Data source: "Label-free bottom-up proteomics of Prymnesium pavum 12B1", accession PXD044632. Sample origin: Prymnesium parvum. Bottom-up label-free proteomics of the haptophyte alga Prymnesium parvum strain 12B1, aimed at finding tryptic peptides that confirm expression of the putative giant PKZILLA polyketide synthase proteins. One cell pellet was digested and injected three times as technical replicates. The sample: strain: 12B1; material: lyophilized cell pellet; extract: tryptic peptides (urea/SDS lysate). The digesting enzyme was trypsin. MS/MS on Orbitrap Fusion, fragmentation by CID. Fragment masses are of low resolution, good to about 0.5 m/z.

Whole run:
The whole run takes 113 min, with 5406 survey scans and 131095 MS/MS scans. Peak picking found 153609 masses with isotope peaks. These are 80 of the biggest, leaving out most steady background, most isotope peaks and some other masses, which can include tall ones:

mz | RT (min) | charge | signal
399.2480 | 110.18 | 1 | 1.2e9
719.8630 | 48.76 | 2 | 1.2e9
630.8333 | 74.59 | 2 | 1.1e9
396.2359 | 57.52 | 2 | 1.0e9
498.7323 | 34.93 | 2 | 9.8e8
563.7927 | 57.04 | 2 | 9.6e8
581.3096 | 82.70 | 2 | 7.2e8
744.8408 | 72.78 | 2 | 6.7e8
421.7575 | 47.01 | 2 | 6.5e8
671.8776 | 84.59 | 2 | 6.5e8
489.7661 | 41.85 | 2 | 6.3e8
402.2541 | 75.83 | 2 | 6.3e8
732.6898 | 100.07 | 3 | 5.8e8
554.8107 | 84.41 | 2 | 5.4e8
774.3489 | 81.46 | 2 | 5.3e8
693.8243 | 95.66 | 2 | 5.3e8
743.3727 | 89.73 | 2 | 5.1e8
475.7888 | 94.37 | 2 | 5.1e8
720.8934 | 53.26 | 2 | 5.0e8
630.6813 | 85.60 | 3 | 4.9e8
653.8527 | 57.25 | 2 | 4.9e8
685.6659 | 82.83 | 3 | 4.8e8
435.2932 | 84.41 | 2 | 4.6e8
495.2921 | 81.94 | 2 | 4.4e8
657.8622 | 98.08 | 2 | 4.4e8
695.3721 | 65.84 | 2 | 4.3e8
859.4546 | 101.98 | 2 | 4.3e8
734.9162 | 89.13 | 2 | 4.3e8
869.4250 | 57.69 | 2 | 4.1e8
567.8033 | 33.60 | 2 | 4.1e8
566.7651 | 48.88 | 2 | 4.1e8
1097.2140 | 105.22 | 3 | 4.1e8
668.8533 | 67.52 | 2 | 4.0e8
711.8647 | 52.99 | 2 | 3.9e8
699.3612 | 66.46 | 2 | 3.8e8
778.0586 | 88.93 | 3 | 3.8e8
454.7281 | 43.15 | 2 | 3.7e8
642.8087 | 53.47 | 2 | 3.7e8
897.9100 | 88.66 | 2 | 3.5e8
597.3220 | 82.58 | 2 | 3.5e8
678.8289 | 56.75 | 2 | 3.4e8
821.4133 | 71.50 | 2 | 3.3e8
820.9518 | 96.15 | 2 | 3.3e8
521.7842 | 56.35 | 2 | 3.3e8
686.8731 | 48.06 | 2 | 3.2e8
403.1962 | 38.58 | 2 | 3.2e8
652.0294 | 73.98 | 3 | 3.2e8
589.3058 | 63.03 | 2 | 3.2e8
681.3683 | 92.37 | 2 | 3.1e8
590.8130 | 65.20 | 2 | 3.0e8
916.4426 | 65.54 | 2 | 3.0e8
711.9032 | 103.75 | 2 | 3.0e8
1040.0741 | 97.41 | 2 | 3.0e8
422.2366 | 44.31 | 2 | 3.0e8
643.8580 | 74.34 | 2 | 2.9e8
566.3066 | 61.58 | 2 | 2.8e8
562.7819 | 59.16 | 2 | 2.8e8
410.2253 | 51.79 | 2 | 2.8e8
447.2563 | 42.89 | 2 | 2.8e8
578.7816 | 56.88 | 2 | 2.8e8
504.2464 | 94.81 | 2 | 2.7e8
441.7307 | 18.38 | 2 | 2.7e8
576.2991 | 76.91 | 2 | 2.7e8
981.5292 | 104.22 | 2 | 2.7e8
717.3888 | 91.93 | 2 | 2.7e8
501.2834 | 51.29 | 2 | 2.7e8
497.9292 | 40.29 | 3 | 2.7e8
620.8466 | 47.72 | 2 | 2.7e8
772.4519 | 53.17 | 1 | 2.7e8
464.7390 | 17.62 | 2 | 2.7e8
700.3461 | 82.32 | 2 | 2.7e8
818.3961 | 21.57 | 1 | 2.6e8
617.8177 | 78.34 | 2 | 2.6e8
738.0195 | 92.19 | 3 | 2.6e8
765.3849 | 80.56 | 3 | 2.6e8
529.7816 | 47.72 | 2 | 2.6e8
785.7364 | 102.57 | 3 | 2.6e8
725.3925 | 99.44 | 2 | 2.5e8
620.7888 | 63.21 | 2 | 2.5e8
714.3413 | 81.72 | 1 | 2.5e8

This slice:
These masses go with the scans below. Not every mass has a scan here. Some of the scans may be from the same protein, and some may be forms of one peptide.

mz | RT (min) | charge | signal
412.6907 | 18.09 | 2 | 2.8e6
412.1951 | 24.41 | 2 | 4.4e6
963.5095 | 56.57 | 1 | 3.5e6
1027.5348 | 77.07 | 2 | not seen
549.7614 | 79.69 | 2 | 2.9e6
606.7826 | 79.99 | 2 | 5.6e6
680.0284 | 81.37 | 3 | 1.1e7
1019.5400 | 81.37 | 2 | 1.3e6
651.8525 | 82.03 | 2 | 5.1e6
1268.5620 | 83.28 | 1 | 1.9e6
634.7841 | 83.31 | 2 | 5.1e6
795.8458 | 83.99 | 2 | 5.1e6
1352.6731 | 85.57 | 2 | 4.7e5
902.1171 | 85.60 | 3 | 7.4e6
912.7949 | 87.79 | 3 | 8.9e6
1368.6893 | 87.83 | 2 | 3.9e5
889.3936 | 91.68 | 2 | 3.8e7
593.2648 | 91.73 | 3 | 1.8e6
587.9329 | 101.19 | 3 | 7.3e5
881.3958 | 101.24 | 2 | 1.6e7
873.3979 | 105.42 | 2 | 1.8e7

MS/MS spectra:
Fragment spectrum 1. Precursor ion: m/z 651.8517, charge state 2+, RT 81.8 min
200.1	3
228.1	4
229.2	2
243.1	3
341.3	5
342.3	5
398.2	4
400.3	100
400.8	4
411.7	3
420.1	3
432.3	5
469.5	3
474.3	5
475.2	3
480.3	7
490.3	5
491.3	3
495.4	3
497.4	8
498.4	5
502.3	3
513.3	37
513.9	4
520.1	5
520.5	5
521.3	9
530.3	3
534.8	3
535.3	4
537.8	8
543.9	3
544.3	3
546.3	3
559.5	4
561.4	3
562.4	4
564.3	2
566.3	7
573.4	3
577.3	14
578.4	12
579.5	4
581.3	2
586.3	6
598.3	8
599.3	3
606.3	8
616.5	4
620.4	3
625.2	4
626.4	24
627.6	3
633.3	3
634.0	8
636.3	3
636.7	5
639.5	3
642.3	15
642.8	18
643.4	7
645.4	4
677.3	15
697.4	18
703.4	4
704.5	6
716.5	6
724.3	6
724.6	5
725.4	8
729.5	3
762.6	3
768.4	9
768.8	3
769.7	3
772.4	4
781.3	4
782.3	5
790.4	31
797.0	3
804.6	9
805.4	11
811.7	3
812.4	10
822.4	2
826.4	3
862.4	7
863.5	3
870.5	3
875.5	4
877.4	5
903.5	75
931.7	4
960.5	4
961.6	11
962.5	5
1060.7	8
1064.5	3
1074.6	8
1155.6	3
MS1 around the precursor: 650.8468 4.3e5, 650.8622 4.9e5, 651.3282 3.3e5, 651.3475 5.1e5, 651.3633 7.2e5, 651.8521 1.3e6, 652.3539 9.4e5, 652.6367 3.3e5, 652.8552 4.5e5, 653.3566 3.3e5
Fragment matches: b_2 = 243.1 | y_4 = 400.3 | y_5 = 513.3 | b_4 = 535.3 | b_5 = 606.3 | y_6 = 626.4 | y_6+i = 627.6 | parent-H2O²⁺ = 642.8 | b_6 = 677.3 | y_7 = 697.4 | y_8 = 768.4 | b_7-H2O = 772.4 | b_7 = 790.4 | b_8 = 903.5 | y_10 = 1060.7
Proposed peptide: IEEYAALIPAGR (0.99)

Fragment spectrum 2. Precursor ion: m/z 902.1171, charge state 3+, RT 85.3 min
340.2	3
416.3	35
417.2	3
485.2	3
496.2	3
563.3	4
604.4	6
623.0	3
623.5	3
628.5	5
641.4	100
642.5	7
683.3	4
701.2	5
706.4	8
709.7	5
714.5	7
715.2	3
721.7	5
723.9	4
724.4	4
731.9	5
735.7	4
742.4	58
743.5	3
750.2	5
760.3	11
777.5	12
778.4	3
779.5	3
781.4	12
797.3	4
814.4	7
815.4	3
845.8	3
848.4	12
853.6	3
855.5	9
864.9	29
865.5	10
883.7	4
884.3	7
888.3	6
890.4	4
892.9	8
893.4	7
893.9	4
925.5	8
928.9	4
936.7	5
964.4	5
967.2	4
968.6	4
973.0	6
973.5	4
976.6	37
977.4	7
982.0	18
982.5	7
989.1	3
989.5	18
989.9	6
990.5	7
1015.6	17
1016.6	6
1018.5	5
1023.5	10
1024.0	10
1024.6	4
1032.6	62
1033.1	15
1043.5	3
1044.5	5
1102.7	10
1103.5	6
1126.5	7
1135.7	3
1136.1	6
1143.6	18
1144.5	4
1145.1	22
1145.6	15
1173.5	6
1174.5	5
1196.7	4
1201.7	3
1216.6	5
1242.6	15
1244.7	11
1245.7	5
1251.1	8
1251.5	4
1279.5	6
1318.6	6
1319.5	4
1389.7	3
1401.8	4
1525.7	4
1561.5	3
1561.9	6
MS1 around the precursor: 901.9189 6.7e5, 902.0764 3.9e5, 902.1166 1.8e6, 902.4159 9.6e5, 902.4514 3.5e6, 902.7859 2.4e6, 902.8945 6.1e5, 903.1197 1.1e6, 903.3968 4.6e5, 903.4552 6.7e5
Fragment matches: y_4 = 416.3 | y_4+i = 417.2 | y_6 = 641.4 | y_6+i = 642.5 | b_7 = 706.4 | y_7-H2O = 724.4 | b_15²⁺ = 731.9 | y_7 = 742.4 | y_7+i = 743.5 | b_8 = 777.5 | b_8+i = 778.4 | b_16²⁺ = 781.4 | b_9 = 848.4 | y_8 = 855.5 | y_15²⁺ = 864.9 | b_18²⁺ = 925.5 | b_11 = 976.6 | b_11+i = 977.4 | b_19²⁺ = 982.0 | y_9 = 1015.6 | y_9+i = 1016.6 | b_20-H2O²⁺ = 1023.5 | b_20²⁺ = 1032.6 | y_10-NH3 = 1126.5 | y_10 = 1143.6 | y_10+i = 1144.5 | b_22²⁺ = 1145.1 | b_13 = 1201.7 | y_11 = 1242.6 | b_24²⁺ = 1251.1 | y_12 = 1389.7 | b_16 = 1561.9
Proposed peptide: ILHDAGVAAGAPQNFVQC(cam)ITPQPDGK (0.99)

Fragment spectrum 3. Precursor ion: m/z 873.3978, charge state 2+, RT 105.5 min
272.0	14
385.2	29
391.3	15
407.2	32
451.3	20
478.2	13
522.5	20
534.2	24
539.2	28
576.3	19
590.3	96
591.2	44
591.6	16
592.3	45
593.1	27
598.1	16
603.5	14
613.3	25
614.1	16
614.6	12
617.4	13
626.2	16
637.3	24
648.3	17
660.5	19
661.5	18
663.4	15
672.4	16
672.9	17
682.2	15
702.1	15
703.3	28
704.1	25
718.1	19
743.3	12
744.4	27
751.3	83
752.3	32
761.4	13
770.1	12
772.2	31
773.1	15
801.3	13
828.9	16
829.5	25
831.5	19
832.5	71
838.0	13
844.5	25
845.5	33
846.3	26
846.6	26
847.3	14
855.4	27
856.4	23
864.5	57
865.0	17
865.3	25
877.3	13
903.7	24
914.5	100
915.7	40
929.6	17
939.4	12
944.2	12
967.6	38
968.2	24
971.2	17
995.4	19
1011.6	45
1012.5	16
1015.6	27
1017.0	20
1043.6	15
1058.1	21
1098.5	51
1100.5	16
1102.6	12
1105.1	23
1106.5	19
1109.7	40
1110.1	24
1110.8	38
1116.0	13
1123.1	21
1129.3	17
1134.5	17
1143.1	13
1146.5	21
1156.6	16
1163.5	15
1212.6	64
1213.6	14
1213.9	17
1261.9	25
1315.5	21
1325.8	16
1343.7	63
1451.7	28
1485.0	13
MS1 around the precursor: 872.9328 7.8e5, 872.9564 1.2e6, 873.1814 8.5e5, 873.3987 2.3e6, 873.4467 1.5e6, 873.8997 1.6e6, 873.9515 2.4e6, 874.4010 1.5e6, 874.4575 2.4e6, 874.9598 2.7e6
Fragment matches: b_4-H2O = 385.2 | y_3 = 451.3 | y_4 = 522.5 | b_5 = 534.2 | y_5 = 637.3 | b_6 = 648.3 | y_11²⁺ = 672.4 | y_6 = 751.3 | y_6+i = 752.3 | y_13²⁺ = 772.2 | y_14²⁺ = 838.0 | y_8 = 1011.6 | y_8+i = 1012.5 | y_9 = 1098.5 | b_10 = 1109.7 | y_10 = 1212.6 | y_10+i = 1213.6 | y_11 = 1343.7
Proposed peptide: AMSIMNSFINDAFER (0.99)

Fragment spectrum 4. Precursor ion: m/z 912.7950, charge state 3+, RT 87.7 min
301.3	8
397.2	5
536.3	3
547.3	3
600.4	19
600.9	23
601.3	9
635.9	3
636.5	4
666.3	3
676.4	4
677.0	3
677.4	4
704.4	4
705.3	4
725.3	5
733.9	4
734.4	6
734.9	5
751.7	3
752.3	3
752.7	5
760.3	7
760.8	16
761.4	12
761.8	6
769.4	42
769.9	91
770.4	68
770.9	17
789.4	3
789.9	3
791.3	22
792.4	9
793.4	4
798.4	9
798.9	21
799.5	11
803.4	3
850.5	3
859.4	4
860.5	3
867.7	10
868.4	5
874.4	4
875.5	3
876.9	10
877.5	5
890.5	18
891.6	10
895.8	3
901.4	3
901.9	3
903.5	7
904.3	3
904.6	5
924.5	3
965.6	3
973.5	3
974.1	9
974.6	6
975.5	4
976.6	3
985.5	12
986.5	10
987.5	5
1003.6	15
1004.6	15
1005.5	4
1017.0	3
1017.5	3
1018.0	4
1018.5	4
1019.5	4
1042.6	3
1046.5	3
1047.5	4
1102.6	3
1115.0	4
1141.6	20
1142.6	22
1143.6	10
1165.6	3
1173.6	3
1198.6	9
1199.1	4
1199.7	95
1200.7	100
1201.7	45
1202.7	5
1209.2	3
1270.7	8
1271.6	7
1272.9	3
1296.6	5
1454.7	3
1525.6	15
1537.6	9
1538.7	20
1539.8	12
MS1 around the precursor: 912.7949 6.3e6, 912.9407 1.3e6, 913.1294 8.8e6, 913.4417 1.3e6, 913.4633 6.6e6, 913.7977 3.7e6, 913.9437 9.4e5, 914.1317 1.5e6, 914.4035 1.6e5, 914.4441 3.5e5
Fragment matches: y_5 = 547.3 | y_12²⁺ = 635.9 | y_6 = 676.4 | b_15²⁺ = 677.0 | b_7 = 704.4 | b_16²⁺ = 733.9 | b_17²⁺ = 769.4 | y_7 = 791.3 | y_7+i = 792.4 | y_16²⁺ = 798.9 | b_19²⁺ or y_18-H2O²⁺ = 867.7 | y_18²⁺ = 876.9 | y_8 = 890.5 | y_8+i = 891.6 | b_21²⁺ = 973.5 | b_10 = 985.5 | y_9 = 1003.6 | b_11 = 1042.6 | y_10 = 1102.6 | b_12 = 1141.6 | b_13 = 1198.6 | y_11 = 1199.7 | y_12 = 1270.7 | y_12+i = 1271.6 | y_15 = 1538.7 | y_15+i = 1539.8
Proposed peptide: ASYSTGHPAIGVGPGNAPVLVDETADLK (0.99)

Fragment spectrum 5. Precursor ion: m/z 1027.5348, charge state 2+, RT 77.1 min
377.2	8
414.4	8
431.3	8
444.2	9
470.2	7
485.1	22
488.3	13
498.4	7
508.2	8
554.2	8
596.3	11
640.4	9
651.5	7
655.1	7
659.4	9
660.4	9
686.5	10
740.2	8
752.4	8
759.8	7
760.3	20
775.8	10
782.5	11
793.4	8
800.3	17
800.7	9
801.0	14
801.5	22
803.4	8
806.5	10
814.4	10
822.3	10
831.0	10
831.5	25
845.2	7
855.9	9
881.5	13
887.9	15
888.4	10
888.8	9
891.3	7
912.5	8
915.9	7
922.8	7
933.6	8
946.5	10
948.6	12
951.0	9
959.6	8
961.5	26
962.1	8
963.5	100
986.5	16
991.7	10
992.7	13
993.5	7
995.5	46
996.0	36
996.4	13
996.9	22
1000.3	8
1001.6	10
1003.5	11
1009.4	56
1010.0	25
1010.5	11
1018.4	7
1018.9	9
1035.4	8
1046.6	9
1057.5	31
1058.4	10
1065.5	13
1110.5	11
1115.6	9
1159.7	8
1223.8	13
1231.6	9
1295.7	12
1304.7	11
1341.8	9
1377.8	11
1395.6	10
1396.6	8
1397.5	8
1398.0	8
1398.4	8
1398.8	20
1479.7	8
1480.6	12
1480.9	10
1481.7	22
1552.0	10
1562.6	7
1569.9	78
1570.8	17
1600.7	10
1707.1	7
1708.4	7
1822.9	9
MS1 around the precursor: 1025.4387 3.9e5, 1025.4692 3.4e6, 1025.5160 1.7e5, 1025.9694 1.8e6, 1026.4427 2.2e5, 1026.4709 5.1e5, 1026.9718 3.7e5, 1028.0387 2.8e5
Fragment matches: y_3 = 377.2 | b_4 = 485.1 | a_5 = 554.2 | y_7 = 659.4 | b_7-H2O = 752.4 | y_8 = 760.3 | y_9-NH3 = 814.4 | y_9 = 831.5 | y_17-H2O²⁺ = 845.2 | parent-H2O²⁺ = 1018.4 | y_11 = 1057.5 | y_11+i = 1058.4 | b_10 = 1110.5 | b_11 = 1223.8 | b_13-H2O = 1377.8 | b_13 = 1395.6 | b_13+i = 1396.6 | y_16 = 1569.9 | y_16+i = 1570.8 | y_17 = 1707.1
Proposed peptide: VM(ox)THPSTNILLATGGPAMVK (0.90)

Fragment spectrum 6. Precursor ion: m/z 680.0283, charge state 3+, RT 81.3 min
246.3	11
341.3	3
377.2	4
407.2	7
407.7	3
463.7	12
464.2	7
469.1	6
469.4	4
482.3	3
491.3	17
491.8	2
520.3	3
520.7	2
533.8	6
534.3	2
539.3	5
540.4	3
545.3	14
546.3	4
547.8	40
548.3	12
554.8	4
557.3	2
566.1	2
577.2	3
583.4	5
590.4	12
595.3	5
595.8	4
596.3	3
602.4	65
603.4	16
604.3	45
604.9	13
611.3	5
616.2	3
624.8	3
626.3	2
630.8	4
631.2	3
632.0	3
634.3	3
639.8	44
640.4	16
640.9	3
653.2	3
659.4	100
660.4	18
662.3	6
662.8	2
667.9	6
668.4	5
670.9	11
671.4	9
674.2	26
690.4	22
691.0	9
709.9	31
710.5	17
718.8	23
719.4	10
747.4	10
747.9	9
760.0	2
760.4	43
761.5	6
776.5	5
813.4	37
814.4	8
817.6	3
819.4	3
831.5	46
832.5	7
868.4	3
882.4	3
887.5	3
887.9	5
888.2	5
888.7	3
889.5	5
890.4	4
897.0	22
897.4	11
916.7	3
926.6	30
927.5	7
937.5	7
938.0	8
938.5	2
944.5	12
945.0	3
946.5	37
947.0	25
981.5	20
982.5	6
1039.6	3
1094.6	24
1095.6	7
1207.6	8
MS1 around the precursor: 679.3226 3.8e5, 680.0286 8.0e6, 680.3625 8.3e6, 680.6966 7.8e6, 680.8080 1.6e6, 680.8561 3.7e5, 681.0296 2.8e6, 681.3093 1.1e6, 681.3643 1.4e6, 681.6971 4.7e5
Compared with scan 5, this peptide measures about 15.99 Da lighter. Shared peaks include scan 5's y_3, y_7, y_8 and y_9. Moved by the same mass: scan 5's b_10 to 1094.6, b_11 to 1207.6.
Fragment matches: y_2 = 246.3 | y_3 = 377.2 | b_9²⁺ = 491.3 | y_5 = 545.3 | y_5+i = 546.3 | b_10²⁺ = 547.8 | y_6 = 602.4 | y_6+i = 603.4 | b_11²⁺ = 604.3 | b_12²⁺ = 639.8 | y_7 = 659.4 | y_7+i = 660.4 | parent-H2O³⁺ = 674.2 | b_13²⁺ = 690.4 | b_14-H2O²⁺ = 709.9 | b_14²⁺ = 718.8 | b_15²⁺ = 747.4 | y_8 = 760.4 | y_8+i = 761.5 | y_9 = 831.5 | y_9+i = 832.5 | b_8 = 868.4 | b_18²⁺ = 897.0 | y_10-H2O = 926.6 | y_10 = 944.5 | b_19²⁺ = 946.5 | b_9 = 981.5 | b_9+i = 982.5 | b_10 = 1094.6 | b_10+i = 1095.6 | b_11 = 1207.6
Proposed peptide: VMTHPSTNILLATGGPAMVK (0.99)

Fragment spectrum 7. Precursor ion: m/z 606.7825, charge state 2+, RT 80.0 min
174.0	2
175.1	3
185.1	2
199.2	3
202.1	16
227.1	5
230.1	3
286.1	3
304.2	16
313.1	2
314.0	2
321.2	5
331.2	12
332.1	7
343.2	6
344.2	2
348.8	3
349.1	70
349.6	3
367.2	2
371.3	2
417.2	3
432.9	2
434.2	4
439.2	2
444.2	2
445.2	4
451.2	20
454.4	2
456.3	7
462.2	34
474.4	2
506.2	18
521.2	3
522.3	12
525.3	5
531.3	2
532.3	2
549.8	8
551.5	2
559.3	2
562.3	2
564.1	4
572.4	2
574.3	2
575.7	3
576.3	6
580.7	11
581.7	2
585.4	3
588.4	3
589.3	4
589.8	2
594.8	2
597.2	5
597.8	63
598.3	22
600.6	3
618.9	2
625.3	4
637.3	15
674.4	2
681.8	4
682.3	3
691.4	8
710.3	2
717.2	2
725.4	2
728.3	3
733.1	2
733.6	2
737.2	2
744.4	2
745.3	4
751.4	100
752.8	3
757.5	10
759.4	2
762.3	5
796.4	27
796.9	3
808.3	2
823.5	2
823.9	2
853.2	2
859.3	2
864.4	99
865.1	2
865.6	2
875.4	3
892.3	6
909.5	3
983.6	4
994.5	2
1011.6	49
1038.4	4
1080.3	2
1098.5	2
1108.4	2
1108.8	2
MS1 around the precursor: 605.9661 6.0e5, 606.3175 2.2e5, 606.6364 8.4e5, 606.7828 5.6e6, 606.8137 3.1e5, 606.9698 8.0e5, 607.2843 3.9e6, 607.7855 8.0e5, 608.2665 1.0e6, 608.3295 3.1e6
Compared with scan 3, this peptide measures about 533.23 Da lighter. The peaks in common include that scan's y_3, y_4, y_5, y_6, y_8 and y_9. Moved by the same mass: that scan's b_10 to 576.3 (b_5 here).
Fragment matches: y_1 = 175.1 | b_2 = 202.1 | y_2-H2O = 286.1 | y_2 = 304.2 | a_3 = 321.2 | b_3-H2O = 331.2 | b_3 = 349.1 | b_4-NH3 = 445.2 | y_3 = 451.2 | b_4 = 462.2 | y_8²⁺ = 506.2 | y_4 = 522.3 | y_9²⁺ = 549.8 | b_5-NH3 = 559.3 | b_5 = 576.3 | parent-H2O²⁺ = 597.8 | y_5 = 637.3 | b_6 = 691.4 | b_7-NH3 = 745.3 | y_6 = 751.4 | b_7 = 762.3 | y_7 = 864.4 | b_8 = 909.5 | y_8-NH3 = 994.5 | y_8 = 1011.6 | b_9 = 1038.4 | y_9 = 1098.5
Proposed peptide: NSFINDAFER (0.99)

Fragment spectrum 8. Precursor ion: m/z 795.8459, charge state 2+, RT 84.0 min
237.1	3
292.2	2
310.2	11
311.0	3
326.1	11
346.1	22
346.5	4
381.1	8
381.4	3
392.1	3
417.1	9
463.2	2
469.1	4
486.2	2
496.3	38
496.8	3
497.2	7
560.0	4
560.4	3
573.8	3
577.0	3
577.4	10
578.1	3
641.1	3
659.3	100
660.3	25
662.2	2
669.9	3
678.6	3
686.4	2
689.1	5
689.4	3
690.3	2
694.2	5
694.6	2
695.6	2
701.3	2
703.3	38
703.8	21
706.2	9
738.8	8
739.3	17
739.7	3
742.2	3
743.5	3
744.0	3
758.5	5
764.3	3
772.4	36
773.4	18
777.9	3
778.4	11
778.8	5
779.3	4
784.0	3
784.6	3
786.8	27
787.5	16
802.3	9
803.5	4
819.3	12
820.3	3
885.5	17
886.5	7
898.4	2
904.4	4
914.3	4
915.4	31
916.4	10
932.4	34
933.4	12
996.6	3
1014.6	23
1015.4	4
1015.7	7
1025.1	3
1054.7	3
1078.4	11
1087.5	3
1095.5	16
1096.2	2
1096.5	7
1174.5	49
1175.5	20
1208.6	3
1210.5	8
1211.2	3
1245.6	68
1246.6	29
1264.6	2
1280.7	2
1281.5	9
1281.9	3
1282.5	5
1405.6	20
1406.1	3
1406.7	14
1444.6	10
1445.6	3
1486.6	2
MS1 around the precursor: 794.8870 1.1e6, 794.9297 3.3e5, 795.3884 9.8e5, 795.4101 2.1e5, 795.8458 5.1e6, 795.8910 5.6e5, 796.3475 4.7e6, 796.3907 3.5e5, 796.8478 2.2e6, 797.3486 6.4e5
Fragment matches: y_2-H2O = 292.2 | y_2 = 310.2 | b_3 = 346.1 | b_4 = 417.1 | y_4 = 496.3 | b_5 = 577.4 | y_5 = 659.3 | y_5+i = 660.3 | b_6-NH3 = 689.1 | y_11²⁺ = 703.3 | b_6 = 706.2 | y_12²⁺ = 739.3 | y_6 = 772.4 | y_6+i = 773.4 | parent-H2O²⁺ = 786.8 | b_7-NH3 = 802.3 | b_7-NH3+i = 803.5 | b_7 = 819.3 | b_7+i = 820.3 | y_7 = 885.5 | y_7+i = 886.5 | b_8-H2O = 914.3 | b_8-NH3 = 915.4 | b_8-NH3+i = 916.4 | b_8 = 932.4 | b_8+i = 933.4 | y_8-H2O = 996.6 | y_8 = 1014.6 | b_9-NH3 = 1078.4 | b_9 = 1095.5 | y_9 = 1174.5 | y_9+i = 1175.5 | b_10 = 1210.5 | y_10 = 1245.6 | y_10+i = 1246.6 | b_11-NH3 = 1264.6 | b_11 = 1281.5 | y_11 = 1405.6 | b_12 = 1444.6 | b_12+i = 1445.6
Proposed peptide: NAC(cam)AC(cam)ELIYDAYK (0.99)

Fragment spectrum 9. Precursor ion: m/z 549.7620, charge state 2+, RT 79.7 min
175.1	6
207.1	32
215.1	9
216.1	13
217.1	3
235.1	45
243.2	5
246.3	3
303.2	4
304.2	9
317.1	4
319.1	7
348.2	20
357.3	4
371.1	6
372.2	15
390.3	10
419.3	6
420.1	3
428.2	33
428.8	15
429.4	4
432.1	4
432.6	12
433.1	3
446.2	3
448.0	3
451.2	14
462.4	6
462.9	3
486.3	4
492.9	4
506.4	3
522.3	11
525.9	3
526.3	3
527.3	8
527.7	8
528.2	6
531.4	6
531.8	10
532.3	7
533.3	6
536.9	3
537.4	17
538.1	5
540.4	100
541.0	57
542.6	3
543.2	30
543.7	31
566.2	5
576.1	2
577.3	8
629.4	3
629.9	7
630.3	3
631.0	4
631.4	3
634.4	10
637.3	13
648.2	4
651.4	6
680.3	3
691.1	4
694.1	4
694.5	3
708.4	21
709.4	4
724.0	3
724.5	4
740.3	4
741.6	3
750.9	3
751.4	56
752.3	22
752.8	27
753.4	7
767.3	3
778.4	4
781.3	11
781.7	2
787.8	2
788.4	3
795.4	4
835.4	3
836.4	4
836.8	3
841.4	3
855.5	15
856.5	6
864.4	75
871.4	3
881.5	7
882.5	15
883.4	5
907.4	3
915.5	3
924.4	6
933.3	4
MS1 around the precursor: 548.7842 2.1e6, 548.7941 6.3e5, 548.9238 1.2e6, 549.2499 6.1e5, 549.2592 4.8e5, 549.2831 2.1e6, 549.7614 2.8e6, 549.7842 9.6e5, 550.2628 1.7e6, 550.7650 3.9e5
Relative to scan 7, this peptide measures about 114.04 Da lighter. Shared peaks include that scan's y_1, y_2, y_3, y_4, y_5, y_6 and y_7. Shifted by that mass: that scan's b_3 to 235.1 (b_2 here), b_4 to 348.2 (b_3 here), b_6 to 577.3 (b_5 here), b_7 to 648.2 (b_6 here), b_8 to 795.4 (b_7 here).
Fragment matches: y_1 = 175.1 | a_2 = 207.1 | b_2 = 235.1 | y_2 = 304.2 | b_3 = 348.2 | y_3 = 451.2 | y_4 = 522.3 | parent-H2O²⁺ = 540.4 | b_5 = 577.3 | y_5 = 637.3 | b_6 = 648.2 | y_6 = 751.4 | y_6+i = 752.3 | b_7-NH3 = 778.4 | b_7 = 795.4 | y_7 = 864.4 | b_8-NH3 = 907.4 | b_8 = 924.4
Proposed peptide: SFINDAFER (0.99)

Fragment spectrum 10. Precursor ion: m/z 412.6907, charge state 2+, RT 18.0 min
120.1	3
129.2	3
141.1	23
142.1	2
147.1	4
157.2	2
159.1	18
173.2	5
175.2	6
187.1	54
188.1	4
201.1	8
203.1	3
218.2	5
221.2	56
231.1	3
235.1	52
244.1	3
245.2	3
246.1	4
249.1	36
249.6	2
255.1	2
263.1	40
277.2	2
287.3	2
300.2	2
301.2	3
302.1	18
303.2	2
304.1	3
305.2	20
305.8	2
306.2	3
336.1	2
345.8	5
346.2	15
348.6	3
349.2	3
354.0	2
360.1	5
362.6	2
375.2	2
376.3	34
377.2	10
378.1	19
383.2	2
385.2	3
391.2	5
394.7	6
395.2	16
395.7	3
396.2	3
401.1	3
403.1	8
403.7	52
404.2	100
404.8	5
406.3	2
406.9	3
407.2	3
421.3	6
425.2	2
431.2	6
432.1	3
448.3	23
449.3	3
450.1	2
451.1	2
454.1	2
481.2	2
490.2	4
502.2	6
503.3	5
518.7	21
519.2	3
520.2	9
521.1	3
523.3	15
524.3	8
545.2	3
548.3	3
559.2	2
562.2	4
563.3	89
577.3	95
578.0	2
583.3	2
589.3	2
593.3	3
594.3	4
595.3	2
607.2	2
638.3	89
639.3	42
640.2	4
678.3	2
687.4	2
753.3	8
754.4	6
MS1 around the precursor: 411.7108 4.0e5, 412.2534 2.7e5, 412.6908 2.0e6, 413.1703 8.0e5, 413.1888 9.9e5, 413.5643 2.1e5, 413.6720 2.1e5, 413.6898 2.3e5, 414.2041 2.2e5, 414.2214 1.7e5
Fragment matches: immonium F = 120.1 | y_1-H2O = 129.2 | y_1 = 147.1 | a_2 = 159.1 | b_2 = 187.1 | y_2-NH3 = 201.1 | y_2 = 218.2 | b_3 = 302.1 | y_3 = 305.2 | y_4 = 376.3 | y_4+i = 377.2 | parent-H2O²⁺ = 403.7 | b_4-H2O = 431.2 | b_5-H2O = 502.2 | b_5 = 520.2 | b_5+i = 521.1 | y_5 = 523.3 | b_6-H2O = 589.3 | y_6 = 638.3 | y_6+i = 639.3 | b_7 = 678.3 | y_7 = 753.3
Proposed peptide: ADDFASAK (0.99)

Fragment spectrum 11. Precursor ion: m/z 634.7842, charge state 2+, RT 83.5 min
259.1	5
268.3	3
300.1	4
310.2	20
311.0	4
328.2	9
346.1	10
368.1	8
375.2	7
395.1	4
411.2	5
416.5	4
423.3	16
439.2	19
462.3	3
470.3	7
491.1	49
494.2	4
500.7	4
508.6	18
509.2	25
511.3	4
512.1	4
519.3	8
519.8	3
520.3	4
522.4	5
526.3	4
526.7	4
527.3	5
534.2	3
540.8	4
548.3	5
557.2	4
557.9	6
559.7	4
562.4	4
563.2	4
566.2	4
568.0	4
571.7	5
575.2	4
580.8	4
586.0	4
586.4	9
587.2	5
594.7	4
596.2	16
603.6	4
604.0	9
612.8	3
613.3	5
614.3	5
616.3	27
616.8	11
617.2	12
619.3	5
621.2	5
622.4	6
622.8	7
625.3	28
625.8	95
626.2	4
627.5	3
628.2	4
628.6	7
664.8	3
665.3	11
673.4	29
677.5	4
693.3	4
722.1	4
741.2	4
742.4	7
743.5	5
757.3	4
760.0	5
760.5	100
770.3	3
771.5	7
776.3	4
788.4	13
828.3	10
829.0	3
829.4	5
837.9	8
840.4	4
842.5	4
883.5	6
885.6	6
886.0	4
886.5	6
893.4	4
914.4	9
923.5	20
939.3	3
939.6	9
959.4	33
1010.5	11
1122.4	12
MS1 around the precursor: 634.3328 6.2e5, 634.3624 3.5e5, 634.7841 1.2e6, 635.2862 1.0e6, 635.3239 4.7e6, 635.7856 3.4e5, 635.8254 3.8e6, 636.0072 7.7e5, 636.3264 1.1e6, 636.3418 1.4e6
Fragment matches: b_2 = 259.1 | y_2 = 310.2 | b_3-H2O = 328.2 | b_3 = 346.1 | y_3 = 423.3 | b_4-H2O = 491.1 | b_4 = 509.2 | y_4 = 586.4 | b_5 = 596.2 | parent-H2O²⁺ = 625.8 | b_6-H2O = 665.3 | y_5 = 673.4 | y_6-H2O = 742.4 | y_6 = 760.5 | b_7-H2O = 828.3 | y_7 = 923.5 | b_8 = 959.4 | y_8 = 1010.5 | b_9 = 1122.4
Proposed peptide: (fo)-TESYSSYIYK (0.90)

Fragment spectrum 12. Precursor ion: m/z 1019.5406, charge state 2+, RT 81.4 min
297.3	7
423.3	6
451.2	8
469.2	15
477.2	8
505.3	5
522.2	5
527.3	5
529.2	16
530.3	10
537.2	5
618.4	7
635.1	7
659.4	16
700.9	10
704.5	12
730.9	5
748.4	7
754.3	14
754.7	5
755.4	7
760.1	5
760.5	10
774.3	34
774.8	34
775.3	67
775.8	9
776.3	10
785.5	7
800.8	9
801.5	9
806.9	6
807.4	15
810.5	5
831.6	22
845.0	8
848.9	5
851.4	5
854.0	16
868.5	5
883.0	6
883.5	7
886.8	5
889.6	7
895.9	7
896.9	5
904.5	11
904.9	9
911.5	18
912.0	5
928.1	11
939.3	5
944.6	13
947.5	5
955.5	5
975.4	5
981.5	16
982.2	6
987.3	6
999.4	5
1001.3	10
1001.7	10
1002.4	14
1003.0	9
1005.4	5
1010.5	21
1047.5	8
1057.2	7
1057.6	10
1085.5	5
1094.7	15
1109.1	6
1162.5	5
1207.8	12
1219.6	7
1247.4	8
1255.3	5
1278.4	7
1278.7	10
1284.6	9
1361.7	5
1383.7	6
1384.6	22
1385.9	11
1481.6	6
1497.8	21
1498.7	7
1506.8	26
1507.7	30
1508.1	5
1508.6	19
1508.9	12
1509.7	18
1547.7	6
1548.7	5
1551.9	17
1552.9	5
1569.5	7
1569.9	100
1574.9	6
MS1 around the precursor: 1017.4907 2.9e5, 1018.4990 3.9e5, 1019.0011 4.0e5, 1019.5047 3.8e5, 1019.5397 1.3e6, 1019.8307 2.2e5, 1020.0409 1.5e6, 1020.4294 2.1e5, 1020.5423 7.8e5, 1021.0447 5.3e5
The same neutral mass as scan 6, in a different charge state and at about the same time. The peaks in common include that scan's b_8, b_9, b_10, b_11, y_7, y_8, y_9 and y_10.
Fragment matches: b_4-H2O = 451.2 | b_4 = 469.2 | y_5-H2O = 527.3 | y_7 = 659.4 | b_7 = 754.3 | y_8 = 760.5 | y_16²⁺ = 785.5 | y_9 = 831.6 | b_8-NH3 = 851.4 | y_17²⁺ = 854.0 | b_8 = 868.5 | y_18²⁺ = 904.5 | y_10 = 944.6 | b_9 = 981.5 | parent-H2O²⁺ = 1010.5 | y_11 = 1057.6 | b_10 = 1094.7 | b_11 = 1207.8 | b_12 = 1278.7 | b_13-H2O = 1361.7 | y_14 = 1385.9 | y_16-H2O = 1551.9 | y_16 = 1569.9
Proposed peptide: VMTHPSTNILLATGGPAMVK (0.99)

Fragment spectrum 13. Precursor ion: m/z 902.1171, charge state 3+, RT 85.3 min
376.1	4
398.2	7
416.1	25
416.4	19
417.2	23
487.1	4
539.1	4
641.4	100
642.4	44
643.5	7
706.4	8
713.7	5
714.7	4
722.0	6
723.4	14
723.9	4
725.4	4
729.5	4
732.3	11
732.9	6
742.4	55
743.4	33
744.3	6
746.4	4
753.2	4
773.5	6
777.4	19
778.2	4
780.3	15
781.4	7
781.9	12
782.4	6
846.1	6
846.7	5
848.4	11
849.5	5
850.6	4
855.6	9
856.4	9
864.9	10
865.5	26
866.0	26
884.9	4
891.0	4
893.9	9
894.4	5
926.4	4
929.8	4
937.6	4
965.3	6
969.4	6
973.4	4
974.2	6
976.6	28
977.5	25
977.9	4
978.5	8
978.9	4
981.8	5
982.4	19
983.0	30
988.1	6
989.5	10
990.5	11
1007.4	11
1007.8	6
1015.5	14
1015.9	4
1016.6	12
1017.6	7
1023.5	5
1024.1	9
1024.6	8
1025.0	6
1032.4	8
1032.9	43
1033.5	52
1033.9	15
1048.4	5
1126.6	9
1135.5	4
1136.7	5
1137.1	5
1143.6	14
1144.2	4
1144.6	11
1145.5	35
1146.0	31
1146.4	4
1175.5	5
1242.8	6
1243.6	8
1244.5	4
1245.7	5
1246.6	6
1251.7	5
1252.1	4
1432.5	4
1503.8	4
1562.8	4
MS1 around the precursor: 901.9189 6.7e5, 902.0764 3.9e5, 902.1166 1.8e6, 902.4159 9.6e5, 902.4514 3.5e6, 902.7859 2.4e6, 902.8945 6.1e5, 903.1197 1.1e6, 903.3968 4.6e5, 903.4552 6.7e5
The same precursor as scan 2 and at about the same time. Recurring here: that scan's b_22²⁺, y_4, y_6, y_7, y_8, y_9, y_10 and y_15²⁺.
Fragment matches: y_4-H2O = 398.2 | y_4 = 416.4 | y_6 = 641.4 | y_6+i = 642.4 | b_7 = 706.4 | b_15²⁺ = 732.3 | y_7 = 742.4 | y_7+i = 743.4 | b_8 = 777.4 | b_8+i = 778.2 | b_9 = 848.4 | b_9+i = 849.5 | y_8 = 855.6 | y_15²⁺ = 864.9 | b_11 = 976.6 | b_19²⁺ = 982.4 | y_9 = 1015.5 | b_20²⁺ = 1032.9 | y_10-NH3 = 1126.6 | y_10 = 1143.6 | b_22²⁺ = 1145.5 | y_13 = 1503.8
Proposed peptide: ILHDAGVAAGAPQNFVQC(cam)ITPQPDGK (0.90)

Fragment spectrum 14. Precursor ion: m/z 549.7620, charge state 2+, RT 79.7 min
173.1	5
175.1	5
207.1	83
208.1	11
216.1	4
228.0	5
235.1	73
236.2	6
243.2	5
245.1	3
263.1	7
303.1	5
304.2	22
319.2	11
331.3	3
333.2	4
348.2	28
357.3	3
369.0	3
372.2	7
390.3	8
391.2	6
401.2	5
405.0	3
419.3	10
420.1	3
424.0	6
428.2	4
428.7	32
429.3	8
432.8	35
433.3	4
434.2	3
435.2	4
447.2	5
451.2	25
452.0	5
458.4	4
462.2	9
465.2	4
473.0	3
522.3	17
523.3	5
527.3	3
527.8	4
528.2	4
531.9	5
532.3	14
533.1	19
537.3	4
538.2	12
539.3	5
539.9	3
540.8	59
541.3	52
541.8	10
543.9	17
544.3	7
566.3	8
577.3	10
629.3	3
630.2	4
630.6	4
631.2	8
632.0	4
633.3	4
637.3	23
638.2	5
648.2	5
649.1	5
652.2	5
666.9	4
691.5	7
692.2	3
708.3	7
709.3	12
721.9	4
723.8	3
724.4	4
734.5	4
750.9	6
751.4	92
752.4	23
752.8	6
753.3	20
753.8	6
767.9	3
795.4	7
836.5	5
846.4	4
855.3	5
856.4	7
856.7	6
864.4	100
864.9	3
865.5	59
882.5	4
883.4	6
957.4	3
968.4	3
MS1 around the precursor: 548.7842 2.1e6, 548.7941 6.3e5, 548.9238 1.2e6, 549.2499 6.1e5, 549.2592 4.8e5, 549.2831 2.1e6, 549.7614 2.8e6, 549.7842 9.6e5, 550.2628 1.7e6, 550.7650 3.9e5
The same precursor as scan 9 and at about the same time. Recurring here: scan 9's b_7, y_1, y_2, y_3, y_4, y_5, y_6 and y_7.
Fragment matches: y_1 = 175.1 | a_2 = 207.1 | b_2 = 235.1 | y_2 = 304.2 | y_5²⁺ = 319.2 | b_3 = 348.2 | y_7²⁺ = 432.8 | y_3 = 451.2 | y_3+i = 452.0 | b_4 = 462.2 | y_4 = 522.3 | y_4+i = 523.3 | parent-H2O²⁺ = 540.8 | b_5 = 577.3 | b_6-NH3 = 631.2 | y_5 = 637.3 | y_5+i = 638.2 | b_6 = 648.2 | y_6 = 751.4 | y_6+i = 752.4 | b_7 = 795.4 | y_7-H2O = 846.4 | y_7 = 864.4
Proposed peptide: SFINDAFER (0.99)

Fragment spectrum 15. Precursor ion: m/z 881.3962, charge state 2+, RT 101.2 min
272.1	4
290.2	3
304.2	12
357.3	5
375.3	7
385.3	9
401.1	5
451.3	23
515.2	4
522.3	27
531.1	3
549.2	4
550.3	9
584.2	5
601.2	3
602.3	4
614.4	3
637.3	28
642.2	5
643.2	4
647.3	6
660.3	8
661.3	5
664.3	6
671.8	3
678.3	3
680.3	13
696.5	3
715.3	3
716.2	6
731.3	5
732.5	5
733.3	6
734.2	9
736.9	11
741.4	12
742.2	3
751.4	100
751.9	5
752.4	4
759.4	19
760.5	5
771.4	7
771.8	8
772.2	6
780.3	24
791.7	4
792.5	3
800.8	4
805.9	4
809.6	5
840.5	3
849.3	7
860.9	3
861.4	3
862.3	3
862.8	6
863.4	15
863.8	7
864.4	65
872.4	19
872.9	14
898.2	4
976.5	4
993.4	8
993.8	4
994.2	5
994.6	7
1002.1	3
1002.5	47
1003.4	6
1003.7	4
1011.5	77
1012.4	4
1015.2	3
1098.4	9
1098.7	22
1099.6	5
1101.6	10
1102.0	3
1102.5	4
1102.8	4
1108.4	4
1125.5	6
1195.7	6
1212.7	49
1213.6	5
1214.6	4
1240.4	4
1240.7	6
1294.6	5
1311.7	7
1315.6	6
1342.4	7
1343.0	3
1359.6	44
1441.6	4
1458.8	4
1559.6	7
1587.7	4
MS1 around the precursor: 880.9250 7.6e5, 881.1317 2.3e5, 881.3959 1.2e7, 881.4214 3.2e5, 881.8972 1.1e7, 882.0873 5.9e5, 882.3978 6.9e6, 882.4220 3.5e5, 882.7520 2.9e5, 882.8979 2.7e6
Compared with scan 3, this peptide measures about 16.00 Da heavier. Shared peaks include that scan's y_3, y_4, y_5, y_8, y_9 and y_10. Shifted by that mass, divided by the ion's charge: scan 3's b_5 to 550.3, b_6 to 664.3, b_10 to 1125.5, y_11 to 1359.6, y_11²⁺ to 680.3.
Fragment matches: b_3-H2O = 272.1 | b_3 = 290.2 | y_2 = 304.2 | a_4 = 375.3 | b_4-H2O = 385.3 | y_3 = 451.3 | y_4 = 522.3 | b_5 = 550.3 | y_5 = 637.3 | b_6-NH3 = 647.3 | b_6 = 664.3 | y_11²⁺ = 680.3 | b_7-NH3 = 734.2 | y_12²⁺ = 736.9 | y_6 or b_7 = 751.4 | y_13²⁺ = 780.3 | y_7 = 864.4 | parent-H2O²⁺ = 872.4 | y_8 = 1011.5 | y_8+i = 1012.4 | y_9 = 1098.7 | y_9+i = 1099.6 | b_10 = 1125.5 | y_10-NH3 = 1195.7 | y_10 = 1212.7 | y_10+i = 1213.6 | b_11 = 1240.7 | b_12-NH3 = 1294.6 | b_12 = 1311.7 | y_11 = 1359.6 | b_13-NH3 = 1441.6 | b_13 = 1458.8 | b_14 = 1587.7
Proposed peptide: AMSIM(ox)NSFINDAFER (0.99)

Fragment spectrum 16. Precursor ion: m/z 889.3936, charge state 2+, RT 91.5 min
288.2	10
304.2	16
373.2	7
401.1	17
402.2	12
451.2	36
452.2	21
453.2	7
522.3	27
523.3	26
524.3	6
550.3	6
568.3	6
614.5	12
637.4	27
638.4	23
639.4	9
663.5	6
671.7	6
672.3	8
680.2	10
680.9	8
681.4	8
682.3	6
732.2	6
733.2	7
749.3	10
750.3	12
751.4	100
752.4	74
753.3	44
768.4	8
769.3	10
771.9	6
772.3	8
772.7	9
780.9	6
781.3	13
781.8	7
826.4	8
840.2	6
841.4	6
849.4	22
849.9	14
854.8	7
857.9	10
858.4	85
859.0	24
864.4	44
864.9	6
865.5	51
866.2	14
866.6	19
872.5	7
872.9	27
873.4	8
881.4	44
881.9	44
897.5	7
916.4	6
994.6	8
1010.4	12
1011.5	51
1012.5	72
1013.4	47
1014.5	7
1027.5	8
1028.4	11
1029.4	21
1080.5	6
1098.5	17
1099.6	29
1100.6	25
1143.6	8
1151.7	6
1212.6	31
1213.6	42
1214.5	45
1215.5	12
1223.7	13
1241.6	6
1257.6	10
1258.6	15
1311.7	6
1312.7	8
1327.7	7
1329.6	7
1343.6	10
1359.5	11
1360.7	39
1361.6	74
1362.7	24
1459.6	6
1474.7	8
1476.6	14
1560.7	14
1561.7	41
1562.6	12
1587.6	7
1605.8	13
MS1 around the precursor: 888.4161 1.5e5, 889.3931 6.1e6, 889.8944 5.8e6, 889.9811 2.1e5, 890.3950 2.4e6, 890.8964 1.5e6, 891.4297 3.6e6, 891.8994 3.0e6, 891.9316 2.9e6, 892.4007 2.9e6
Compared with scan 15, this peptide measures about 15.99 Da heavier. The peaks in common include scan 15's y_3, y_4, y_5, y_7, y_8, y_9, y_10 and y_11. Shifted by that mass: scan 15's b_6 to 680.2, b_12 to 1327.7, b_13 to 1474.7.
Fragment matches: b_3-H2O = 288.2 | y_2 = 304.2 | b_4-H2O = 401.1 | y_3 = 451.2 | y_4 = 522.3 | y_5 = 637.4 | b_6 = 680.2 | b_7-H2O = 749.3 | b_7-NH3 = 750.3 | y_6 = 751.4 | y_7 = 864.4 | parent-NH3²⁺ = 881.4 | b_8-NH3 = 897.5 | b_9-NH3 = 1010.4 | y_8 = 1011.5 | b_9 = 1027.5 | y_9-H2O = 1080.5 | y_9 = 1098.5 | y_10 = 1212.6 | b_12 = 1327.7 | y_11 = 1359.5 | b_13 = 1474.7
Proposed peptide: AM(ox)SIM(ox)NSFINDAFER (0.99)

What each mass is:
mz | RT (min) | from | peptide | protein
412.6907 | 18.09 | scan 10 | ADDFASAK | a variant or close relative of Aldehyde-alcohol dehydrogenase (A0AB34JLU9)
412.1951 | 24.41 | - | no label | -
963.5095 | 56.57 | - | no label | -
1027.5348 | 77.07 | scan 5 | VM(ox)THPSTNILLATGGPAMVK | Aldehyde-alcohol dehydrogenase (A0AB34JLU9)
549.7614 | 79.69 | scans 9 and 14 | SFINDAFER | Histone H2B (A0AB34JQG1)
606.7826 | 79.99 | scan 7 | NSFINDAFER | Histone H2B (A0AB34JQG1)
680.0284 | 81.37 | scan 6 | VMTHPSTNILLATGGPAMVK | Aldehyde-alcohol dehydrogenase (A0AB34JLU9)
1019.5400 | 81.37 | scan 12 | VMTHPSTNILLATGGPAMVK | Aldehyde-alcohol dehydrogenase (A0AB34JLU9)
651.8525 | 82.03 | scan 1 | IEEYAALIPAGR | a variant or close relative of Aldehyde-alcohol dehydrogenase (A0AB34JLU9)
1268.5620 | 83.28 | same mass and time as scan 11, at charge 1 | (fo)-TESYSSYIYK | Histone H2B (A0AB34JQG1)
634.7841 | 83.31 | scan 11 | (fo)-TESYSSYIYK | Histone H2B (A0AB34JQG1)
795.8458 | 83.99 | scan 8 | NAC(cam)AC(cam)ELIYDAYK | Aldehyde-alcohol dehydrogenase (A0AB34JLU9)
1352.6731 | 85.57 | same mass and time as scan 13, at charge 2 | ILHDAGVAAGAPQNFVQC(cam)ITPQPDGK | Aldehyde-alcohol dehydrogenase (A0AB34JLU9)
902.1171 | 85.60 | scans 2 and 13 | ILHDAGVAAGAPQNFVQC(cam)ITPQPDGK | Aldehyde-alcohol dehydrogenase (A0AB34JLU9)
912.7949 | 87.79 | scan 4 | ASYSTGHPAIGVGPGNAPVLVDETADLK | Aldehyde-alcohol dehydrogenase (A0AB34JLU9)
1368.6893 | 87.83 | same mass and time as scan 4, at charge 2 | ASYSTGHPAIGVGPGNAPVLVDETADLK | Aldehyde-alcohol dehydrogenase (A0AB34JLU9)
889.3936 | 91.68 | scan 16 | AM(ox)SIM(ox)NSFINDAFER | Histone H2B (A0AB34JQG1)
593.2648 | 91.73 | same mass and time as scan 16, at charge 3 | AM(ox)SIM(ox)NSFINDAFER | Histone H2B (A0AB34JQG1)
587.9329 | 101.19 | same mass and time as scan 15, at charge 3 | AMSIM(ox)NSFINDAFER | Histone H2B (A0AB34JQG1)
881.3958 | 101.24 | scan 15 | AMSIM(ox)NSFINDAFER | Histone H2B (A0AB34JQG1)
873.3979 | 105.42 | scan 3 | AMSIMNSFINDAFER | Histone H2B (A0AB34JQG1)

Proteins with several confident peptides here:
- Scans 1, 2, 4, 5, 6, 8, 10, 12 and 13: 6 peptides of Aldehyde-alcohol dehydrogenase (AB1Y20_021658, A0AB34JLU9) or of its close relatives.
- Scans 3, 7, 9, 11, 14, 15 and 16: 4 peptides of Histone H2B (AB1Y20_019097, A0AB34JQG1). These scans cover residues 31-40 and 55-69 of its 122 residues.